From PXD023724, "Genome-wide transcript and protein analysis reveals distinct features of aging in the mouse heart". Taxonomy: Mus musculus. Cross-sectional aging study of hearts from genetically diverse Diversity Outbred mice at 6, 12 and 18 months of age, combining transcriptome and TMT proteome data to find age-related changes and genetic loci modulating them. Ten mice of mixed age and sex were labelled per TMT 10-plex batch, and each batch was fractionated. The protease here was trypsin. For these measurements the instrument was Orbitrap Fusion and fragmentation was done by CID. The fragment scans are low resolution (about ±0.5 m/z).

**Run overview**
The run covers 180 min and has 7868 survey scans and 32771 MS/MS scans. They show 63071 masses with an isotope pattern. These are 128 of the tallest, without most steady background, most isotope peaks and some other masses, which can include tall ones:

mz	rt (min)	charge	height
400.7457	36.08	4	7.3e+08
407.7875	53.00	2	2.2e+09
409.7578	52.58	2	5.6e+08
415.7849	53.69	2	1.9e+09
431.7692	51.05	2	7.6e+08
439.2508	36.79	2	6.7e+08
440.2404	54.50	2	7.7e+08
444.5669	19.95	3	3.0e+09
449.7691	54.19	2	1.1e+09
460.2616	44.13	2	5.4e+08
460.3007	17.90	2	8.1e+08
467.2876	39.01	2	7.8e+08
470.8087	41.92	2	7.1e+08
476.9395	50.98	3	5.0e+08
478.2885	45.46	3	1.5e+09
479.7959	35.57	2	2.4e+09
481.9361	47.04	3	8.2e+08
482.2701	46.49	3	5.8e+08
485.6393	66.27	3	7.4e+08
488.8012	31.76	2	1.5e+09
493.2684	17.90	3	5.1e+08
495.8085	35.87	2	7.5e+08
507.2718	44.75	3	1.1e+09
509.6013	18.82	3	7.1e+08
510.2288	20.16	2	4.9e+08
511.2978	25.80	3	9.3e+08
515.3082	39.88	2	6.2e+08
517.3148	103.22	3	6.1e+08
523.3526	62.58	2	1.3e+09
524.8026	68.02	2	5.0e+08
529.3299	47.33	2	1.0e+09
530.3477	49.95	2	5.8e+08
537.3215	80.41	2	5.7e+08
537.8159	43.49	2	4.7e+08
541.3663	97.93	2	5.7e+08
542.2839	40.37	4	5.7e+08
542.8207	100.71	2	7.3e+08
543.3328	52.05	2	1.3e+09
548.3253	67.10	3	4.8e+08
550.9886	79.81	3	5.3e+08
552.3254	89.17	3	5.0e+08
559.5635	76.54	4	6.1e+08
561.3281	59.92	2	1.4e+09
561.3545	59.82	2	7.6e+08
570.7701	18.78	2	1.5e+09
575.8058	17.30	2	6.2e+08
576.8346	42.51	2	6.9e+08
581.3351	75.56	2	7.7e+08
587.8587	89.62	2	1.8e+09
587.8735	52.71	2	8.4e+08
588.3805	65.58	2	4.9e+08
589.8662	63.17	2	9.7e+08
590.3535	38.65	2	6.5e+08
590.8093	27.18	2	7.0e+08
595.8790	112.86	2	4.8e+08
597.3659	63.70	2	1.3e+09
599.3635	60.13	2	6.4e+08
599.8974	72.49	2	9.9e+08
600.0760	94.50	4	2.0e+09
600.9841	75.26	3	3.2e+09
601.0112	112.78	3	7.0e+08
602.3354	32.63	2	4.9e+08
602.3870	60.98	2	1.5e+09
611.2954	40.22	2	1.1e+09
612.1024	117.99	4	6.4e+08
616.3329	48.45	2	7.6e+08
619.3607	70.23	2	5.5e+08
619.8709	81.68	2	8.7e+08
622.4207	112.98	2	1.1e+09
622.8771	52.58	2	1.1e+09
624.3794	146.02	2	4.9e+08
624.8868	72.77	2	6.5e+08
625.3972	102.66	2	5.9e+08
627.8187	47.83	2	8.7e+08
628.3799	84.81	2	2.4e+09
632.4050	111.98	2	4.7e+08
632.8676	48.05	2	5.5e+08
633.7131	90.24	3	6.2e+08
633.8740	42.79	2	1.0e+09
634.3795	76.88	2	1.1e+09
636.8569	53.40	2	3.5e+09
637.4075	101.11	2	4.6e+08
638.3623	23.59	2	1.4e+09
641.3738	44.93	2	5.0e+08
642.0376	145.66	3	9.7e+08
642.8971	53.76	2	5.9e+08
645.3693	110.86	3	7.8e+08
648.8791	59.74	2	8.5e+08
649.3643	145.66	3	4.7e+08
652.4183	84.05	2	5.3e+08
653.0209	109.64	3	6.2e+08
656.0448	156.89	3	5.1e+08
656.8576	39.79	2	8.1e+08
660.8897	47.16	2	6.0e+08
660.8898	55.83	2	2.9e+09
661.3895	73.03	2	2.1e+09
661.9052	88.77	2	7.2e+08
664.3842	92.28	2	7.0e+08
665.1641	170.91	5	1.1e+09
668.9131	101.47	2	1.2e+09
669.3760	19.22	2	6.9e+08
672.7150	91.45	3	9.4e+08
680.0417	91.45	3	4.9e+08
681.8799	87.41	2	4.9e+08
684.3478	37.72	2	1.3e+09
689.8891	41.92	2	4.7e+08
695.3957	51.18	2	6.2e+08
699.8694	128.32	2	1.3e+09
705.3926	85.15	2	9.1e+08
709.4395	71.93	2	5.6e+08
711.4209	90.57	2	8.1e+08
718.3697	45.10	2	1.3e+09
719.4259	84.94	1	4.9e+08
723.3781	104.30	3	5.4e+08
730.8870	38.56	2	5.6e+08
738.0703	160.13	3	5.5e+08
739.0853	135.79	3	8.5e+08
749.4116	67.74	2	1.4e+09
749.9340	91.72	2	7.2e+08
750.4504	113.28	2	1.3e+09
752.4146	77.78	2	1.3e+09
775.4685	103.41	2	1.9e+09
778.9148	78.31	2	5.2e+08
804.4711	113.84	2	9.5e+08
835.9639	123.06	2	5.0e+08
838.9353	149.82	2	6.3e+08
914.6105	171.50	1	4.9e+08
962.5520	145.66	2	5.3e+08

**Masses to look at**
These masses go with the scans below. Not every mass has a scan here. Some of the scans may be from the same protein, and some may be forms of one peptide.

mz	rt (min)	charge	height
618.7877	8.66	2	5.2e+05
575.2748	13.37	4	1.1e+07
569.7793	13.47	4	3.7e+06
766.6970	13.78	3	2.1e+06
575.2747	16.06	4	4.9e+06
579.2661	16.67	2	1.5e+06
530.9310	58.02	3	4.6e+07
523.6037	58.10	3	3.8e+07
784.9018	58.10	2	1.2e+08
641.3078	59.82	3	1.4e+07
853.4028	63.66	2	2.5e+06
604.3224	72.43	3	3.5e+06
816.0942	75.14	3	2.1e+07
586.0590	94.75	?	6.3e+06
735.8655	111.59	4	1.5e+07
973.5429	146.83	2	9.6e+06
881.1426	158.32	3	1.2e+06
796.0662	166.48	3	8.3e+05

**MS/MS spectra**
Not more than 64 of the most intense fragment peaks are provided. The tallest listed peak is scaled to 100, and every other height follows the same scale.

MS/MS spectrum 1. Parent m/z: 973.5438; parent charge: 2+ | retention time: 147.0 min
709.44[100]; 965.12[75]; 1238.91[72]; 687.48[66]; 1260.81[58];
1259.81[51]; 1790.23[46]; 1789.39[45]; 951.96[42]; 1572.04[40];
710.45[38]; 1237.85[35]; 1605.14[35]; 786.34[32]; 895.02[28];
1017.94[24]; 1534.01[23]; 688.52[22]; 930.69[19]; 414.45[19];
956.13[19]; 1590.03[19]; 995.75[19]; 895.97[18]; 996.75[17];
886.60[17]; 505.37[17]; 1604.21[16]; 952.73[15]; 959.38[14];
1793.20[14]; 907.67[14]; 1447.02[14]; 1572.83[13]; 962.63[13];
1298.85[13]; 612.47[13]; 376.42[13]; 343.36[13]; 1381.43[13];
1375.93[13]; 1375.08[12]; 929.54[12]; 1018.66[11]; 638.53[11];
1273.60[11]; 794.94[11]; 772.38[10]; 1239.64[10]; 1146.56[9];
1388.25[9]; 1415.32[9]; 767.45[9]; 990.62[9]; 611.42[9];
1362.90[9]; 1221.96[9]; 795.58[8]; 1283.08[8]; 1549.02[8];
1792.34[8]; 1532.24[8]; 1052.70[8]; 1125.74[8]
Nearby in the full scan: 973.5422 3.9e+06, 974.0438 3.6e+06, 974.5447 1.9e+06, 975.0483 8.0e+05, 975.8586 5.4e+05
Putative peptide: [+229.1629]-LASADIETYLLEK[+229.1629] plus a sodium ion in place of a proton (+21.982 Da), site not determined
Conf.: fairly confident
Assigned peaks: y1 at 376.42 | y2 at 505.37 | y6 at 995.75 | y8 at 1259.81 | b1 at 343.36 | b2 at 414.45 | b5 at 687.48 | b8 at 1052.70 | b5 isotope at 688.52

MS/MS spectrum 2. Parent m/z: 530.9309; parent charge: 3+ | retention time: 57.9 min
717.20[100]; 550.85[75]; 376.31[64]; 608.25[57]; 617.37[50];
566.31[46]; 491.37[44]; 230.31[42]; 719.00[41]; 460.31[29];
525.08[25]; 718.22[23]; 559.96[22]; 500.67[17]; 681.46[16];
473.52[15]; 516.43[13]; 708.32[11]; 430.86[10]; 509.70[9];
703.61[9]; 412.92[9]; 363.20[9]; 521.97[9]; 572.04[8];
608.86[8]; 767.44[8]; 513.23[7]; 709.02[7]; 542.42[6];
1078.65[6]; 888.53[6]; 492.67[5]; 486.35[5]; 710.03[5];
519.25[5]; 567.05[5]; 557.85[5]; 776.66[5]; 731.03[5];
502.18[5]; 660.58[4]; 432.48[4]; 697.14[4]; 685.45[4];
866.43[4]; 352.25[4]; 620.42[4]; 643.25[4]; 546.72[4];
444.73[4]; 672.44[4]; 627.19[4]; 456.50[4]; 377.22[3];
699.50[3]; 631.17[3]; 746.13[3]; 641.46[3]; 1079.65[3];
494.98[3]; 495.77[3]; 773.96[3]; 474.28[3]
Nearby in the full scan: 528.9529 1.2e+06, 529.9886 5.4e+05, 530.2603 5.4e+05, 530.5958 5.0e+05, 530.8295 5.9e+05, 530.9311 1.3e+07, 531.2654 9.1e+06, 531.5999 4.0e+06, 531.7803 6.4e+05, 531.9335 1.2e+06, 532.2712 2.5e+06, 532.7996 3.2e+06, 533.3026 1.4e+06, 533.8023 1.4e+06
Putative peptide: [+229.1629]-TEC[+57.0215]FVPDDK[+229.1629] with a sodium ion in place of a proton (+21.982 Da); the site is not settled
Conf.: fairly confident
Assigned peaks: y1 at 376.31 | y2 at 491.37 | y4²⁺ at 363.20 | y5²⁺ at 412.92 | y6²⁺ at 486.35 | y7²⁺ at 566.31 | b2 at 460.31 | b3 at 620.42 | b4 at 767.44 | b5 at 866.43 | b7²⁺ at 550.85 | b8²⁺ at 608.25 | y4-NH3 at 708.32 | b6-H2O²⁺ or y2-H2O at 473.52 | parent-H2O³⁺ at 525.08 | y1 isotope at 377.22

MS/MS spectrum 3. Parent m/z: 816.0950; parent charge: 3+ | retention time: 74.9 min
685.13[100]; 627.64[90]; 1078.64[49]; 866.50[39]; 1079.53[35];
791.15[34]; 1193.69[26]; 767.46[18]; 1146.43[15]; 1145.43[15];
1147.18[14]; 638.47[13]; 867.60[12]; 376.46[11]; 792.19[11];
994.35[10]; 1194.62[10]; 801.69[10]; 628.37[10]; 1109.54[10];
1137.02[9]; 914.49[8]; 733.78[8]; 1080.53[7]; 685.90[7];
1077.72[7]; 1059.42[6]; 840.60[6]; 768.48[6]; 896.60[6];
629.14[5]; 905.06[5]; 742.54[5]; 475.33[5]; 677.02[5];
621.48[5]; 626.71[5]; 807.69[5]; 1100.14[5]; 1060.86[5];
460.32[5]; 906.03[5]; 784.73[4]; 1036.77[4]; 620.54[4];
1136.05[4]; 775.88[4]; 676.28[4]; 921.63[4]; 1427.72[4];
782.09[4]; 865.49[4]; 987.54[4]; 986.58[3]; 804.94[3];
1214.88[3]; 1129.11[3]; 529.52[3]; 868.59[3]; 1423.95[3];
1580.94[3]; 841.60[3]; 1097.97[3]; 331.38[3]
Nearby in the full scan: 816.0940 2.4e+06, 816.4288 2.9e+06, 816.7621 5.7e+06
Against scan 2, this peptide measures about 855.49 Da heavier. Shared peaks include scan 2's b2, b5 and y1. Shifted by that mass, divided by the ion's charge: scan 2's y4²⁺ to 791.15 (y9²⁺ here), y7²⁺ to 994.35 (y12²⁺ here).
Putative peptide: [+229.1629]-TEC[+57.0215]FVPDDK[+229.1629]EEYVK[+229.1629]
Conf.: confident
Assigned peaks: y1 at 376.46 | y2 at 475.33 | y3 at 638.47 | y5 at 896.60 | y6²⁺ at 627.64 | y7²⁺ at 685.13 | y8²⁺ at 742.54 | y9 at 1580.94 | y9²⁺ at 791.15 | y12²⁺ at 994.35 | b1 at 331.38 | b2 at 460.32 | b5 at 866.50 | b7 at 1078.64 | b8 at 1193.69 | b12²⁺ at 986.58 | y3-NH3 at 621.48 | y9-H2O²⁺ at 782.09 | b4 or y4 at 767.46 | b5 isotope at 867.60 | b7 isotope at 1079.53 | b8 isotope at 1194.62

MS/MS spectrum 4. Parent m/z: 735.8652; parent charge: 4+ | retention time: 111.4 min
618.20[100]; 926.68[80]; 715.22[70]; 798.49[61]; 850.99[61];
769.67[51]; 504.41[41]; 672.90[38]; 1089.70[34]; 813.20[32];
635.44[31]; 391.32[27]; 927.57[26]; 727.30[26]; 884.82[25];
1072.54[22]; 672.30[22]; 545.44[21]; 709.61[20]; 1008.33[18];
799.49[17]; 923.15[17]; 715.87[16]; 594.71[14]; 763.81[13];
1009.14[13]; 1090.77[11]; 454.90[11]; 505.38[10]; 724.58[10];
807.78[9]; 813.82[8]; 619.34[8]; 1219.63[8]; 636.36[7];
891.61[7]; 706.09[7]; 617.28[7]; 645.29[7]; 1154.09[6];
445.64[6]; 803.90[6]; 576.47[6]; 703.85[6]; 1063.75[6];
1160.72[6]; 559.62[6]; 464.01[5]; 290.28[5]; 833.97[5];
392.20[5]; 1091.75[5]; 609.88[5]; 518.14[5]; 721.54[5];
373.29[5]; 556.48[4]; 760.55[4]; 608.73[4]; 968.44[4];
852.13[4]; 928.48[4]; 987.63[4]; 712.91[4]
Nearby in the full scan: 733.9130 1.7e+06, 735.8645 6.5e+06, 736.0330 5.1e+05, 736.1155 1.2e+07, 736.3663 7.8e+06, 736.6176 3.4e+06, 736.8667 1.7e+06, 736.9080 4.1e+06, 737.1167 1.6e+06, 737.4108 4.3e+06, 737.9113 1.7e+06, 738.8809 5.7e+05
Putative peptide: [+229.1629]-RSEAPPHIFSISDNAYQYMLTDR
Conf.: confident
Assigned peaks: y2 at 290.28 | y3 at 391.32 | y4 at 504.41 | y5 at 635.44 | y6 at 798.49 | y7²⁺ at 464.01 | y8 at 1089.70 | y8²⁺ at 545.44 | y9 at 1160.72 | b8²⁺ at 559.62 | b13²⁺ at 833.97 | b14³⁺ at 594.71 | b15³⁺ at 618.20 | b16²⁺ at 1008.33 | b17³⁺ at 715.22 | b18³⁺ at 769.67 | b19³⁺ at 813.20 | b20³⁺ at 850.99 | b21³⁺ at 884.82 | b22³⁺ at 923.15 | y3-H2O at 373.29 | b7-NH3 at 987.63 | b15²⁺ or y7 at 926.68 | y3 isotope at 392.20 | y4 isotope at 505.38 | y5 isotope at 636.36 | y6 isotope at 799.49 | y8 isotope at 1090.77

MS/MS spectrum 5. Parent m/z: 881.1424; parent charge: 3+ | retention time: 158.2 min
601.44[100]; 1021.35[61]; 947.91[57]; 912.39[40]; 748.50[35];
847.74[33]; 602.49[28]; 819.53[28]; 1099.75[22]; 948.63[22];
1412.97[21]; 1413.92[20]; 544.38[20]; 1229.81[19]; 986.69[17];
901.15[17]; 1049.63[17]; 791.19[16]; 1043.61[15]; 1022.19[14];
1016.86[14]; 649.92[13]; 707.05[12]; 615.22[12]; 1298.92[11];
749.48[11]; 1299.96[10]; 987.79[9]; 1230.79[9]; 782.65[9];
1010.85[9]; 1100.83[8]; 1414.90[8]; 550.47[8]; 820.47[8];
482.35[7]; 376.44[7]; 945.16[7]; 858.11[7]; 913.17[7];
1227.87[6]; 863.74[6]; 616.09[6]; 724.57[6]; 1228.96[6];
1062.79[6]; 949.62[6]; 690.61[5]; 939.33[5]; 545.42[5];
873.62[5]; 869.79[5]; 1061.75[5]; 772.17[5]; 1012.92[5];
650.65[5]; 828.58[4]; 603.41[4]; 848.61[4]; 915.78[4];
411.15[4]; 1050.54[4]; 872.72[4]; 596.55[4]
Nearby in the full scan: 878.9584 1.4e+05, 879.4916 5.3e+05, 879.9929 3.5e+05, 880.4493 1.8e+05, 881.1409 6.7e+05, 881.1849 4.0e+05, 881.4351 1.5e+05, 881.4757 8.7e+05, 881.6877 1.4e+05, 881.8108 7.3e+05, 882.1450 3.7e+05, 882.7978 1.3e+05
Putative peptide: [+229.1629]-GTLEDQIIQANPALEAFGN[-17.0265]AK[+229.1629]
Conf.: leaning
Assigned peaks: y1 at 376.44 | y3 at 544.38 | y4 at 601.44 | y5 at 748.50 | y6 at 819.53 | y7 at 948.63 | y8 at 1061.75 | y10 at 1229.81 | y13²⁺ at 772.17 | y14²⁺ at 828.58 | b6 at 873.62 | b7 at 986.69 | b8 at 1099.75 | b9 at 1227.87 | b10 at 1298.92 | b10²⁺ at 649.92 | b11 at 1412.97 | b11²⁺ at 707.05 | b13²⁺ at 791.19 | b14²⁺ at 847.74 | b15²⁺ at 912.39 | b16²⁺ at 947.91 | b17²⁺ at 1021.35 | b18²⁺ at 1049.63 | y8-H2O at 1043.61 | y3 isotope at 545.42 | y4 isotope at 602.49 | y5 isotope at 749.48 | y6 isotope at 820.47 | y7 isotope at 949.62 | b7 isotope at 987.79 | b8 isotope at 1100.83 | b9 isotope at 1228.96 | y10 isotope at 1230.79 | b10 isotope at 1299.96 | b11 isotope at 1413.92

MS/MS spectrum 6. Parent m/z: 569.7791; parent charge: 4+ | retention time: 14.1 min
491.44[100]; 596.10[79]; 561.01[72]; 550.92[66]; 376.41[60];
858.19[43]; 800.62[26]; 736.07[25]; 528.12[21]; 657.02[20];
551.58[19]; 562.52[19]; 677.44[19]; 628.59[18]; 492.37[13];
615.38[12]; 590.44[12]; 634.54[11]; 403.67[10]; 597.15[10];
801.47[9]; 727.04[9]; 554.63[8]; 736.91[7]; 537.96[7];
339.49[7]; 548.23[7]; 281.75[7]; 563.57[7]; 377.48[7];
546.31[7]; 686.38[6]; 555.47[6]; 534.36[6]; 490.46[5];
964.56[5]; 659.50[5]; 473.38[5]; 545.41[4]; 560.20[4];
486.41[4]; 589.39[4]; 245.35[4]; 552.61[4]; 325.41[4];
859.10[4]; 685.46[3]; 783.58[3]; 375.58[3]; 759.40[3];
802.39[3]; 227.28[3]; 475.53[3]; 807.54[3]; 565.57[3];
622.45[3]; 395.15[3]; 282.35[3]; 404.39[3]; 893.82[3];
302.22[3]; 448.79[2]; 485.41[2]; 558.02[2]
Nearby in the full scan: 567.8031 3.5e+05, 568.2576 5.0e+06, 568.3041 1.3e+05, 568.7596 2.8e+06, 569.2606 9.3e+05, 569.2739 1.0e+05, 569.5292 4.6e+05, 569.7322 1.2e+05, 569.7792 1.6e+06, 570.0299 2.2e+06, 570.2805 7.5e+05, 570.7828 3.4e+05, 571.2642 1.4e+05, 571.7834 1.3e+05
Putative peptide: [+229.1629]-QREEQAEPDGTEDADK[+229.1629]
Conf.: confident
Assigned peaks: y1 at 376.41 | y2 at 491.44 | y3 at 562.52 | y4 at 677.44 | y5²⁺ at 403.67 | y7 at 964.56 | b7²⁺ at 550.92 | b9²⁺ at 657.02 | b10²⁺ at 685.46 | b11²⁺ at 736.07 | b12²⁺ at 800.62 | b13²⁺ at 858.19 | y2-H2O at 473.38 | y4-H2O at 659.50 | b8-H2O²⁺ at 590.44 | b11-H2O²⁺ at 727.04 | a3 at 615.38 | y1 isotope at 377.48 | y2 isotope at 492.37 | y3 isotope at 563.57

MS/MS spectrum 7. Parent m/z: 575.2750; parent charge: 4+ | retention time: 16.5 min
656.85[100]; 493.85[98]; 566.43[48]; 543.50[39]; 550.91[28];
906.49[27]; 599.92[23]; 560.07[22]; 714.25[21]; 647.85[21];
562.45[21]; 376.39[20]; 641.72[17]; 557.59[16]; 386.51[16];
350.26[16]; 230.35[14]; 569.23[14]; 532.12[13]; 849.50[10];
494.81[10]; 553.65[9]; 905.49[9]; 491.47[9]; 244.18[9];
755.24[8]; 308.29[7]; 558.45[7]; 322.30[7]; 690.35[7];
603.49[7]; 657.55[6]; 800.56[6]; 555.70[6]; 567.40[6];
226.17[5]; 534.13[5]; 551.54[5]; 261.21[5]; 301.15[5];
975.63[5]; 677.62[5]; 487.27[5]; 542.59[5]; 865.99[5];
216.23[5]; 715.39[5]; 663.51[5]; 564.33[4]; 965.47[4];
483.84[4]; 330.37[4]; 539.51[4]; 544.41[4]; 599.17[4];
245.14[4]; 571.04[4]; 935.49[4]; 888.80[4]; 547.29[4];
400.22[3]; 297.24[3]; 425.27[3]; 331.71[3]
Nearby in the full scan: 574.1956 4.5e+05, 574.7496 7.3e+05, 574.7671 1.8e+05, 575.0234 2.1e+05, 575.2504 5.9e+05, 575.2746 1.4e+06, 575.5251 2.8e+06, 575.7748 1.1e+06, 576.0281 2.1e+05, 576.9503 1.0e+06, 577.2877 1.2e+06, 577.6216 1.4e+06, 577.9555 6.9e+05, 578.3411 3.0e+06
Relative to scan 6, the neutral mass is about 21.98 Da heavier. The peaks in common include scan 6's b7²⁺, b9²⁺, b12²⁺, y1, y2 and y3.
Putative peptide: [+229.1629]-QREEQAEPDGTEDADK[+229.1629] with a sodium ion in place of a proton (+21.982 Da); the site is not settled
Conf.: fairly confident
Assigned peaks: y1 at 376.39 | y2 at 491.47 | y3 at 562.45 | y4²⁺ at 350.26 | y7²⁺ at 493.85 | b7²⁺ at 550.91 | b9²⁺ at 656.85 | b12²⁺ at 800.56 | a1 at 330.37 | b9-H2O²⁺ or y15³⁺ at 647.85

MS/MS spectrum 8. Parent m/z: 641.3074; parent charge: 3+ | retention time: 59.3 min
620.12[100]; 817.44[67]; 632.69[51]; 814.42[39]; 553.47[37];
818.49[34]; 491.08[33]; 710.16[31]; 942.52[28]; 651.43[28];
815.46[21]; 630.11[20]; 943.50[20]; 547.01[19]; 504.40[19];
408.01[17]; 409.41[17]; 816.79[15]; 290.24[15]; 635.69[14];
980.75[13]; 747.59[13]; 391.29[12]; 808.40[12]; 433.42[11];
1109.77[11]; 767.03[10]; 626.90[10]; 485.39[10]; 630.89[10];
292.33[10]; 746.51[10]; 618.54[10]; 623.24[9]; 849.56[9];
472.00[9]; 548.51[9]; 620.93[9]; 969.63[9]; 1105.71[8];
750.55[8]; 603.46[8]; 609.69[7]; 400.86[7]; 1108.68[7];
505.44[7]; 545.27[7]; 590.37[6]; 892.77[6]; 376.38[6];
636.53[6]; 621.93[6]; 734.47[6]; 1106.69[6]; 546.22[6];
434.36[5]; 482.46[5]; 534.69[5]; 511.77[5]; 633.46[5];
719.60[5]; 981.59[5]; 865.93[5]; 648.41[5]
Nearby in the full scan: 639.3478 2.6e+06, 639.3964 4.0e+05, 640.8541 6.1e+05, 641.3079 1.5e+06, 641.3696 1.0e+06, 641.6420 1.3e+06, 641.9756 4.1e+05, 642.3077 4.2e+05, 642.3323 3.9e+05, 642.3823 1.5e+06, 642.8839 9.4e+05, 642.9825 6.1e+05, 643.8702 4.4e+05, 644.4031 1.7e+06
Relative to scan 4, this peptide measures about 1018.53 Da lighter. Shared peaks include scan 4's y2, y3 and y4.
Putative peptide: [+229.1629]-SISDNAYQYM[+15.9949]LTDR
Conf.: confident
Assigned peaks: y2 at 290.24 | y3 at 391.29 | y4 at 504.40 | y5 at 651.43 | y6 at 814.42 | y6²⁺ at 408.01 | y7 at 942.52 | y7²⁺ at 472.00 | y8 at 1105.71 | y8²⁺ at 553.47 | b5 at 746.51 | b6²⁺ at 409.41 | b7²⁺ at 491.08 | b8 at 1108.68 | b10²⁺ at 710.16 | parent-H2O³⁺ at 635.69 | y4 isotope at 505.44 | y6 isotope at 815.46 | y7 isotope at 943.50 | y8 isotope at 1106.69

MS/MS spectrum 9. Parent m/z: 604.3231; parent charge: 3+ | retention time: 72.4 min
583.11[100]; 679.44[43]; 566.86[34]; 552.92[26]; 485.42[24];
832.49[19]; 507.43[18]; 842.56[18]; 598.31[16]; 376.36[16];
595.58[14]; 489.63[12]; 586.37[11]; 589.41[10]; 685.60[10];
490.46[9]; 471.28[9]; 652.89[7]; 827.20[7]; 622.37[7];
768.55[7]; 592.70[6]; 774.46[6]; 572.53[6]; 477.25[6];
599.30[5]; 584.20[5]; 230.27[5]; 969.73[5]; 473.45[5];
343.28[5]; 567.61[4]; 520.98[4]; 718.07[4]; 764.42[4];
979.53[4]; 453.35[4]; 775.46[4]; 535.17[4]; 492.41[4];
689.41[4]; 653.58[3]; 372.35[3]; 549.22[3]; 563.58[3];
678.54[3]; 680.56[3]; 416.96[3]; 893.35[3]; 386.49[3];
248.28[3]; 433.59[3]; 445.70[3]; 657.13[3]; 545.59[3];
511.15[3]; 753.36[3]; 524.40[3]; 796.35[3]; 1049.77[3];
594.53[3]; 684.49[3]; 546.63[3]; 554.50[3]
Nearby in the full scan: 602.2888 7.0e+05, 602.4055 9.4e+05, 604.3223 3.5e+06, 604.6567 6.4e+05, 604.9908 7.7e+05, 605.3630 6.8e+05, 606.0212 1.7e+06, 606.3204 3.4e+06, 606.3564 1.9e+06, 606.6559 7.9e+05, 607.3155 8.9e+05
Putative peptide: [+229.1629]-LTGAIM[+15.9949]HYGN[+0.9840]MK[+229.1629]
Conf.: confident
Assigned peaks: y1 at 376.36 | y2 at 507.43 | y3 at 622.37 | y4 at 679.44 | y5 at 842.56 | y6 at 979.53 | y10²⁺ at 684.49 | b1 at 343.28 | b4 at 572.53 | b5 at 685.60 | b6 at 832.49 | b7 at 969.73 | b7²⁺ at 485.42 | b8²⁺ at 566.86 | b9²⁺ at 595.58 | b10²⁺ at 652.89 | b9-H2O²⁺ at 586.37 | a3 at 473.45 | parent-H2O³⁺ at 598.31 | y4 isotope at 680.56

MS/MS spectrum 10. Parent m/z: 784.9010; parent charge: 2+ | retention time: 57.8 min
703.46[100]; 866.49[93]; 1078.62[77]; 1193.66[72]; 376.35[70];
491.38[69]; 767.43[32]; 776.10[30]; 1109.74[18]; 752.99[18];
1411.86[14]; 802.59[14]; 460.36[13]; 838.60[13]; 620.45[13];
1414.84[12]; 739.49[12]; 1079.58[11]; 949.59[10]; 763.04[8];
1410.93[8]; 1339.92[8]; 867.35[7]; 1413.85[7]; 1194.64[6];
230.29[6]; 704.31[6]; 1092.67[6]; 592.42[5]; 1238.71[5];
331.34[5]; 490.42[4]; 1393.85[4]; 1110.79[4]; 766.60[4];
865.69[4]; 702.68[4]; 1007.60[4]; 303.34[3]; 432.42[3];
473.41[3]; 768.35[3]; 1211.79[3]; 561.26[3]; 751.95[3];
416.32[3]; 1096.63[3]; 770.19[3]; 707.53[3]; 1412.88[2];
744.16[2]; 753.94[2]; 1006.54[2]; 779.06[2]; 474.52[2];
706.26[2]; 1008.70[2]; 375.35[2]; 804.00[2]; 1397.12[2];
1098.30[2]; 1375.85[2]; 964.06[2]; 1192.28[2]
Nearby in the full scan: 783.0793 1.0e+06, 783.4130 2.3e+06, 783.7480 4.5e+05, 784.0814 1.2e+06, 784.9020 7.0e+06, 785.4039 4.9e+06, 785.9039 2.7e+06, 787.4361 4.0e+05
Compared with scan 2, the neutral mass is about 21.98 Da lighter. Recurring here: that scan's b2, b3, b4, b5, y1 and y2.
Putative peptide: [+229.1629]-TEC[+57.0215]FVPDDK[+229.1629]
Conf.: confident
Assigned peaks: y1 at 376.35 | y2 at 491.38 | y4 at 703.46 | y5 at 802.59 | y6 at 949.59 | y7 at 1109.74 | y8 at 1238.71 | b1 at 331.34 | b2 at 460.36 | b3 at 620.45 | b4 at 767.43 | b5 at 866.49 | b7 at 1078.62 | b8 at 1193.66 | y2-H2O at 473.41 | y7-NH3 at 1092.67 | a1 at 303.34 | a2 at 432.42 | a3 at 592.42 | a4 at 739.49 | a5 at 838.60 | parent-H2O²⁺ at 776.10 | y4 isotope at 704.31 | b4 isotope at 768.35 | b5 isotope at 867.35 | b7 isotope at 1079.58 | y7 isotope at 1110.79 | b8 isotope at 1194.64

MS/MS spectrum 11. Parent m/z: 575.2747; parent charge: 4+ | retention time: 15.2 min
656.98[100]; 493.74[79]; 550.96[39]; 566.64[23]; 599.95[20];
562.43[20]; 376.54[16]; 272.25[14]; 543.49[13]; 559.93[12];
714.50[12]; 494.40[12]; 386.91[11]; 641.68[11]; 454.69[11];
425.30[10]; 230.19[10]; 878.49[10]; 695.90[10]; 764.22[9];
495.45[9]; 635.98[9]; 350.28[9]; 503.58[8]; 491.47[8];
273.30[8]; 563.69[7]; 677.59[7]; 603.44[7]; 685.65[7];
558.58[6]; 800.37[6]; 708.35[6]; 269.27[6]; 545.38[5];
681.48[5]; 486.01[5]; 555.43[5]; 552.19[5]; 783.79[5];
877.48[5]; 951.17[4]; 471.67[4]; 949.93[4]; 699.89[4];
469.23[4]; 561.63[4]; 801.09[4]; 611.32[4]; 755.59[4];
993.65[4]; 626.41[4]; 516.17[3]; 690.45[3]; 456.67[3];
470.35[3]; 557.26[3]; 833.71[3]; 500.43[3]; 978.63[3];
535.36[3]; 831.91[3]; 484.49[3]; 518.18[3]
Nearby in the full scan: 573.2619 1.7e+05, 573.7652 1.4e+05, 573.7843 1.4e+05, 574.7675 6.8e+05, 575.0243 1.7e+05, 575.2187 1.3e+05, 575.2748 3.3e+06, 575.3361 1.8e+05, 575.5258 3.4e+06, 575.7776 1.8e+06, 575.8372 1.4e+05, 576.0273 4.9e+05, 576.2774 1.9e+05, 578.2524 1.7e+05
Same precursor as scan 7. Recurring here: that scan's b7²⁺, b9²⁺, y1, y2, y3, y4²⁺ and y7²⁺.
Putative peptide: [+229.1629]-QREEQAEPDGTEDADK[+229.1629], carrying a sodium ion in place of a proton (+21.982 Da) at an undetermined site
Conf.: fairly confident
Assigned peaks: y1 at 376.54 | y2 at 491.47 | y3 at 562.43 | y4²⁺ at 350.28 | y7²⁺ at 493.74 | y12²⁺ at 764.22 | b4²⁺ at 386.91 | b7²⁺ at 550.96 | b9²⁺ at 656.98 | b10²⁺ at 685.65 | y4-H2O at 681.48

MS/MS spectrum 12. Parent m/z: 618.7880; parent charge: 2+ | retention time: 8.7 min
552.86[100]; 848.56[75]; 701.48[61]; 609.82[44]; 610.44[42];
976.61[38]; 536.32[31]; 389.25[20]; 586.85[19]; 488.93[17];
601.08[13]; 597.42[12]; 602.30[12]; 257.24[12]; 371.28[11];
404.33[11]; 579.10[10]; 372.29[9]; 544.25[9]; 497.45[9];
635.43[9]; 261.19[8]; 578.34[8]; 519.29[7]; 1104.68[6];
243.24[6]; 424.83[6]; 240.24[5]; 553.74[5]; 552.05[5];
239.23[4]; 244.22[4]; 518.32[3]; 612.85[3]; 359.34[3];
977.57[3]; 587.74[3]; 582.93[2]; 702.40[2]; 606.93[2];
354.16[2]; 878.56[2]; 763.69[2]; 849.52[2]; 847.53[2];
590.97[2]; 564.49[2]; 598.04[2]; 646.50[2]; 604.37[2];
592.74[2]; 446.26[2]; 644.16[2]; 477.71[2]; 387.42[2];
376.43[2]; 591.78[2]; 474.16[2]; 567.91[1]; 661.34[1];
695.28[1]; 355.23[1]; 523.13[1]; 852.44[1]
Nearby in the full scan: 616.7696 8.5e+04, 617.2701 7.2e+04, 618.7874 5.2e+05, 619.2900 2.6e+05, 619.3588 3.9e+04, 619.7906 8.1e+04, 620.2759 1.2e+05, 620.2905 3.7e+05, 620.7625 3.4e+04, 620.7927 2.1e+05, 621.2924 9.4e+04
Putative peptide: [+229.1629]-EDQVM[+15.9949]QQN
Conf.: confident
Assigned peaks: y2 at 261.19 | y3 at 389.25 | y4 at 536.32 | y5 at 635.43 | y7 at 878.56 | b1 at 359.34 | b4 at 701.48 | b5 at 848.56 | b6 at 976.61 | b7 at 1104.68 | y2-H2O at 243.24 | y3-H2O at 371.28 | y4-H2O at 518.32 | y4-NH3 at 519.29 | parent-H2O²⁺ at 609.82 | b4 isotope at 702.40 | b5 isotope at 849.52 | b6 isotope at 977.57

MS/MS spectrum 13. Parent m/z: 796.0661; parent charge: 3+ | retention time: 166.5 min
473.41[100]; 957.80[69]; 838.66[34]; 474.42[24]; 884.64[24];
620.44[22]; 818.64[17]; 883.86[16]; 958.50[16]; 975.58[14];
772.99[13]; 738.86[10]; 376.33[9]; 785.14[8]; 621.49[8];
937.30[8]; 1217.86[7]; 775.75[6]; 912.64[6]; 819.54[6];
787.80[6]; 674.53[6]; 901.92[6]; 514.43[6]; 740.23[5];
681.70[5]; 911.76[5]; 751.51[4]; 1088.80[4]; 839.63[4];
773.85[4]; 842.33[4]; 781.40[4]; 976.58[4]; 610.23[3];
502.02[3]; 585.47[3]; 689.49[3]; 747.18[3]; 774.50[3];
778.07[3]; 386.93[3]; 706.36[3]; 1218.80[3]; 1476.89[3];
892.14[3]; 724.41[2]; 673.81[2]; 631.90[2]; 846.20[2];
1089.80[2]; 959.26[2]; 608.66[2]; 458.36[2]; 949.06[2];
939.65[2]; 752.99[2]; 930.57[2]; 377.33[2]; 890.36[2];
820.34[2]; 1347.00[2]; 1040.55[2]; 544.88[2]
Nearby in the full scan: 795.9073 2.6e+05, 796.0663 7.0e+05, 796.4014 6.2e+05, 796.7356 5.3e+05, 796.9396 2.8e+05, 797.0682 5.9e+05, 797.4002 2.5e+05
Putative peptide: [+229.1629]-PMGIM[+15.9949]SILEEEC[+57.0215]MFPK[+229.1629]
Conf.: leaning
Other candidates: [+229.1629]-PM[+15.9949]GIMSILEEEC[+57.0215]MFPK[+229.1629] - doubtful
Positional isomers that this scan does not fully resolve.
Assigned peaks for the first candidate: y1 at 376.33 | y2 at 473.41 | y3 at 620.44 | y4 at 751.51 | y6 at 1040.55 | y7²⁺ at 585.47 | y9²⁺ at 706.36 | b2 at 458.36 | b7 at 975.58 | b8 at 1088.80 | b11²⁺ at 738.86 | b12²⁺ at 818.64 | b13²⁺ at 883.86 | b14²⁺ at 957.80 | y1 isotope at 377.33 | y2 isotope at 474.42 | y3 isotope at 621.49 | b7 isotope at 976.58 | b8 isotope at 1089.80

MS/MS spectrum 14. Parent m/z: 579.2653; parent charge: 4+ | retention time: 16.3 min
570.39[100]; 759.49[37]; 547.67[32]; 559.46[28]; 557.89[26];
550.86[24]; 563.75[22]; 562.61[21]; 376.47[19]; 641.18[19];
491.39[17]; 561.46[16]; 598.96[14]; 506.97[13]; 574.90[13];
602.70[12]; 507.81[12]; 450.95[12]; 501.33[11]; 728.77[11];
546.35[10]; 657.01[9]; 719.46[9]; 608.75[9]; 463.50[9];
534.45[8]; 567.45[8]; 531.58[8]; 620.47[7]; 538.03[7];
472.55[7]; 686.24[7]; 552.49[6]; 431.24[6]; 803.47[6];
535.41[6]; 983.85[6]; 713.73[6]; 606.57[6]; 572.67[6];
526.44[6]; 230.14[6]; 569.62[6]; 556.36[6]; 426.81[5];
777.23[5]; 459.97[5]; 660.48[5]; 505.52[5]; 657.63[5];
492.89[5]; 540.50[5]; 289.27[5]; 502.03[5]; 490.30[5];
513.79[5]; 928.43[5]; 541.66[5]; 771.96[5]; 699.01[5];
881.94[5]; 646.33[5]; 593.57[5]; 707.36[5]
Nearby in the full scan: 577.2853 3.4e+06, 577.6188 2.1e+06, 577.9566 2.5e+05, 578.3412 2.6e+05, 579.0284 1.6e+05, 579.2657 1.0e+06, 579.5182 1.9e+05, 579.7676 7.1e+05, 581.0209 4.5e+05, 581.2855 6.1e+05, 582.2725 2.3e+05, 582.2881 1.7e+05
Compared with scan 6, this peptide measures about 37.94 Da heavier. Shared peaks include that scan's b9²⁺, y1, y2 and y3.
Putative peptide: [+229.1629]-QREEQAEPDGTEDADK[+229.1629] plus a calcium ion in place of two protons (+37.947 Da), site not determined
Conf.: fairly confident
Assigned peaks: y1 at 376.47 | y2 at 491.39 | y3 at 562.61 | y8²⁺ at 559.46 | y12²⁺ at 771.96 | b5²⁺ at 450.95 | b9²⁺ at 657.01 | y4-NH3 at 660.48 | parent-H2O⁴⁺ at 574.90

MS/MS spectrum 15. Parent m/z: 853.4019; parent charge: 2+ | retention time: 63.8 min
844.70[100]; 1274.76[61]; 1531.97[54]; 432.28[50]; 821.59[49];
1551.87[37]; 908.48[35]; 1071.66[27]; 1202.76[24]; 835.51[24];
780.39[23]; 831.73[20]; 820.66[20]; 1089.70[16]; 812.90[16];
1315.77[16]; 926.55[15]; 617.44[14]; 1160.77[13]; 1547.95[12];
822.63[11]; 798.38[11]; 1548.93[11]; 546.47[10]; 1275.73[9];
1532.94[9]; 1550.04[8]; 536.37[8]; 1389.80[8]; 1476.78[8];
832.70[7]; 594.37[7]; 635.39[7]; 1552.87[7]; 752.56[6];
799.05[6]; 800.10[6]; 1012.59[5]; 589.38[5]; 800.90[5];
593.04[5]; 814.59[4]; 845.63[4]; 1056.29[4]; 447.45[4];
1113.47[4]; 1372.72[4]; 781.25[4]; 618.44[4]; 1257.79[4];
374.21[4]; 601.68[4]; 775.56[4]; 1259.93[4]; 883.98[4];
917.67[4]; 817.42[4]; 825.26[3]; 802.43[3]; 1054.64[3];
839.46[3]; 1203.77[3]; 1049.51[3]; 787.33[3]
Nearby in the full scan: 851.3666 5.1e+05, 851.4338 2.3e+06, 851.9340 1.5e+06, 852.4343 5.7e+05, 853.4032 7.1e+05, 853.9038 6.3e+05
Relative to scan 4, this peptide measures about 1234.64 Da lighter. Shared peaks include scan 4's y5, y6, y8 and y9.
Putative peptide: [+229.1629]-SDNAYQYMLTDR
Conf.: confident
Assigned peaks: y5 at 635.39 | y6 at 798.38 | y7 at 926.55 | y8 at 1089.70 | y9 at 1160.77 | y10 at 1274.76 | y11 at 1389.80 | b2 at 432.28 | b3 at 546.47 | b4 at 617.44 | b5 at 780.39 | b6 at 908.48 | b7 at 1071.66 | b8 at 1202.76 | b9 at 1315.77 | b11 at 1531.97 | y3-NH3 at 374.21 | y8-H2O²⁺ at 536.37 | y10-NH3 at 1257.79 | y11-NH3 at 1372.72 | b7-NH3 at 1054.64 | a4 at 589.38 | a5 at 752.56 | parent-H2O²⁺ at 844.70 | b5 isotope at 781.25 | b8 isotope at 1203.77 | y10 isotope at 1275.73 | b11 isotope at 1532.94

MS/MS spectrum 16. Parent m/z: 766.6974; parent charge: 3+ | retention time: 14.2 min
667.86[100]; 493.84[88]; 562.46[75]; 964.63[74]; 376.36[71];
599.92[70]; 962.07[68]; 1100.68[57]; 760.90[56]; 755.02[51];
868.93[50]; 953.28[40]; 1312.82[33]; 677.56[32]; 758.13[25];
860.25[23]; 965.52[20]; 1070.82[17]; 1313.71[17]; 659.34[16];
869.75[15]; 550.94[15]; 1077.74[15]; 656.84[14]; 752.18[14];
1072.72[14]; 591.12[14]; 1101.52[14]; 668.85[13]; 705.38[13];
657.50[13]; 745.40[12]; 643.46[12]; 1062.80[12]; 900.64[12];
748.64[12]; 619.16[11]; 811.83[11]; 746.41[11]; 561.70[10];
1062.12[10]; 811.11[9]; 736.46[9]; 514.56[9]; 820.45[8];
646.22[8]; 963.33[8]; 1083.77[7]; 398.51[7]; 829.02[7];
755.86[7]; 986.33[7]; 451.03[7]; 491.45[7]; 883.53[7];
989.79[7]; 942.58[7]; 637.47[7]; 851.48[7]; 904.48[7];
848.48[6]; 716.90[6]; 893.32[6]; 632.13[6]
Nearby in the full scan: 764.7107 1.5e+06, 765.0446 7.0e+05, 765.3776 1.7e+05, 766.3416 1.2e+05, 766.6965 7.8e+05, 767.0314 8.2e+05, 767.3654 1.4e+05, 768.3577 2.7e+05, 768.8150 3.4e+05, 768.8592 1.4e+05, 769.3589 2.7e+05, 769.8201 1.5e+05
The same neutral mass as scan 7, at another charge, but 2 min earlier. A modification may sit on another residue here, which would move the fragments between the two sites. Recurring here: scan 7's b7²⁺, b9²⁺, y1, y2, y3 and y7²⁺.
Putative peptide: [+229.1629]-QREEQAEPDGTEDADK[+229.1629], carrying a sodium ion in place of a proton (+21.982 Da) at an undetermined site
Conf.: fairly confident
Assigned peaks: y1 at 376.36 | y2 at 491.45 | y3 at 562.46 | y4 at 677.56 | y7²⁺ at 493.84 | y14²⁺ at 893.32 | b2 at 514.56 | b3 at 643.46 | b5 at 900.64 | b5²⁺ at 451.03 | b7 at 1100.68 | b7²⁺ at 550.94 | b9 at 1312.82 | b9²⁺ at 656.84 | b12²⁺ at 811.83 | b13²⁺ at 868.93 | b14²⁺ at 904.48 | b15²⁺ at 962.07 | b5-NH3 at 883.53 | parent-H2O³⁺ at 760.90 | b9 isotope at 1313.71

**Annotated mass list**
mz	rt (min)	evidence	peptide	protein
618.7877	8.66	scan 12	[+229.1629]-EDQVM[+15.9949]QQN	Myh6 (or a close relative)
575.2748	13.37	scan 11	[+229.1629]-QREEQAEPDGTEDADK[+229.1629], carrying a sodium ion in place of a proton (+21.982 Da) at an undetermined site	Myh6
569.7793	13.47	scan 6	[+229.1629]-QREEQAEPDGTEDADK[+229.1629]	Myh6
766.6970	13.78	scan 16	[+229.1629]-QREEQAEPDGTEDADK[+229.1629] with a sodium ion in place of a proton (+21.982 Da); the site is not settled	Myh6
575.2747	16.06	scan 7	[+229.1629]-QREEQAEPDGTEDADK[+229.1629], carrying a sodium ion in place of a proton (+21.982 Da) at an undetermined site	Myh6
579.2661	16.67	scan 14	[+229.1629]-QREEQAEPDGTEDADK[+229.1629] plus a calcium ion in place of two protons (+37.947 Da), site not determined	Myh6
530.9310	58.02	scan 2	[+229.1629]-TEC[+57.0215]FVPDDK[+229.1629] with a sodium ion in place of a proton (+21.982 Da) (unlocalised)	Myh6
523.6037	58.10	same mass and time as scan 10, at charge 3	[+229.1629]-TEC[+57.0215]FVPDDK[+229.1629]	Myh6
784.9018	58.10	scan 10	[+229.1629]-TEC[+57.0215]FVPDDK[+229.1629]	Myh6
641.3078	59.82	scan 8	[+229.1629]-SISDNAYQYM[+15.9949]LTDR	Myh6 (or a close relative)
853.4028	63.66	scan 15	[+229.1629]-SDNAYQYMLTDR	Myh6 (or a close relative)
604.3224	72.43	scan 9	[+229.1629]-LTGAIM[+15.9949]HYGN[+0.9840]MK[+229.1629]	Myh6
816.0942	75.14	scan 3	[+229.1629]-TEC[+57.0215]FVPDDK[+229.1629]EEYVK[+229.1629]	Myh6
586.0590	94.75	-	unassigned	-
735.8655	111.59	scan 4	[+229.1629]-RSEAPPHIFSISDNAYQYMLTDR	Myh6 (or a close relative)
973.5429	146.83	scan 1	[+229.1629]-LASADIETYLLEK[+229.1629] plus a sodium ion in place of a proton (+21.982 Da), site not determined	Myh6 (or a close relative)
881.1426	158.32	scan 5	[+229.1629]-GTLEDQIIQANPALEAFGN[-17.0265]AK[+229.1629] (uncertain)	Myh6 (or a close relative), if the peptide is right
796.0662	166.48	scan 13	[+229.1629]-PMGIM[+15.9949]SILEEEC[+57.0215]MFPK[+229.1629] (site uncertain)	Myh6 (or a close relative)

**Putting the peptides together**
- Scans 1, 2, 3, 4, 6, 7, 8, 9, 10, 11, 12, 13, 14, 15 and 16: 10 peptides of Myosin-6 (Myh6, Q02566). These scans cover residues 35-48, 73-80, 147-169, 259-271, 353-364, 369-384 and 528-543 of its 1938 residues. 6 of the peptides could also come from a close relative. Scan 5 may belong here too.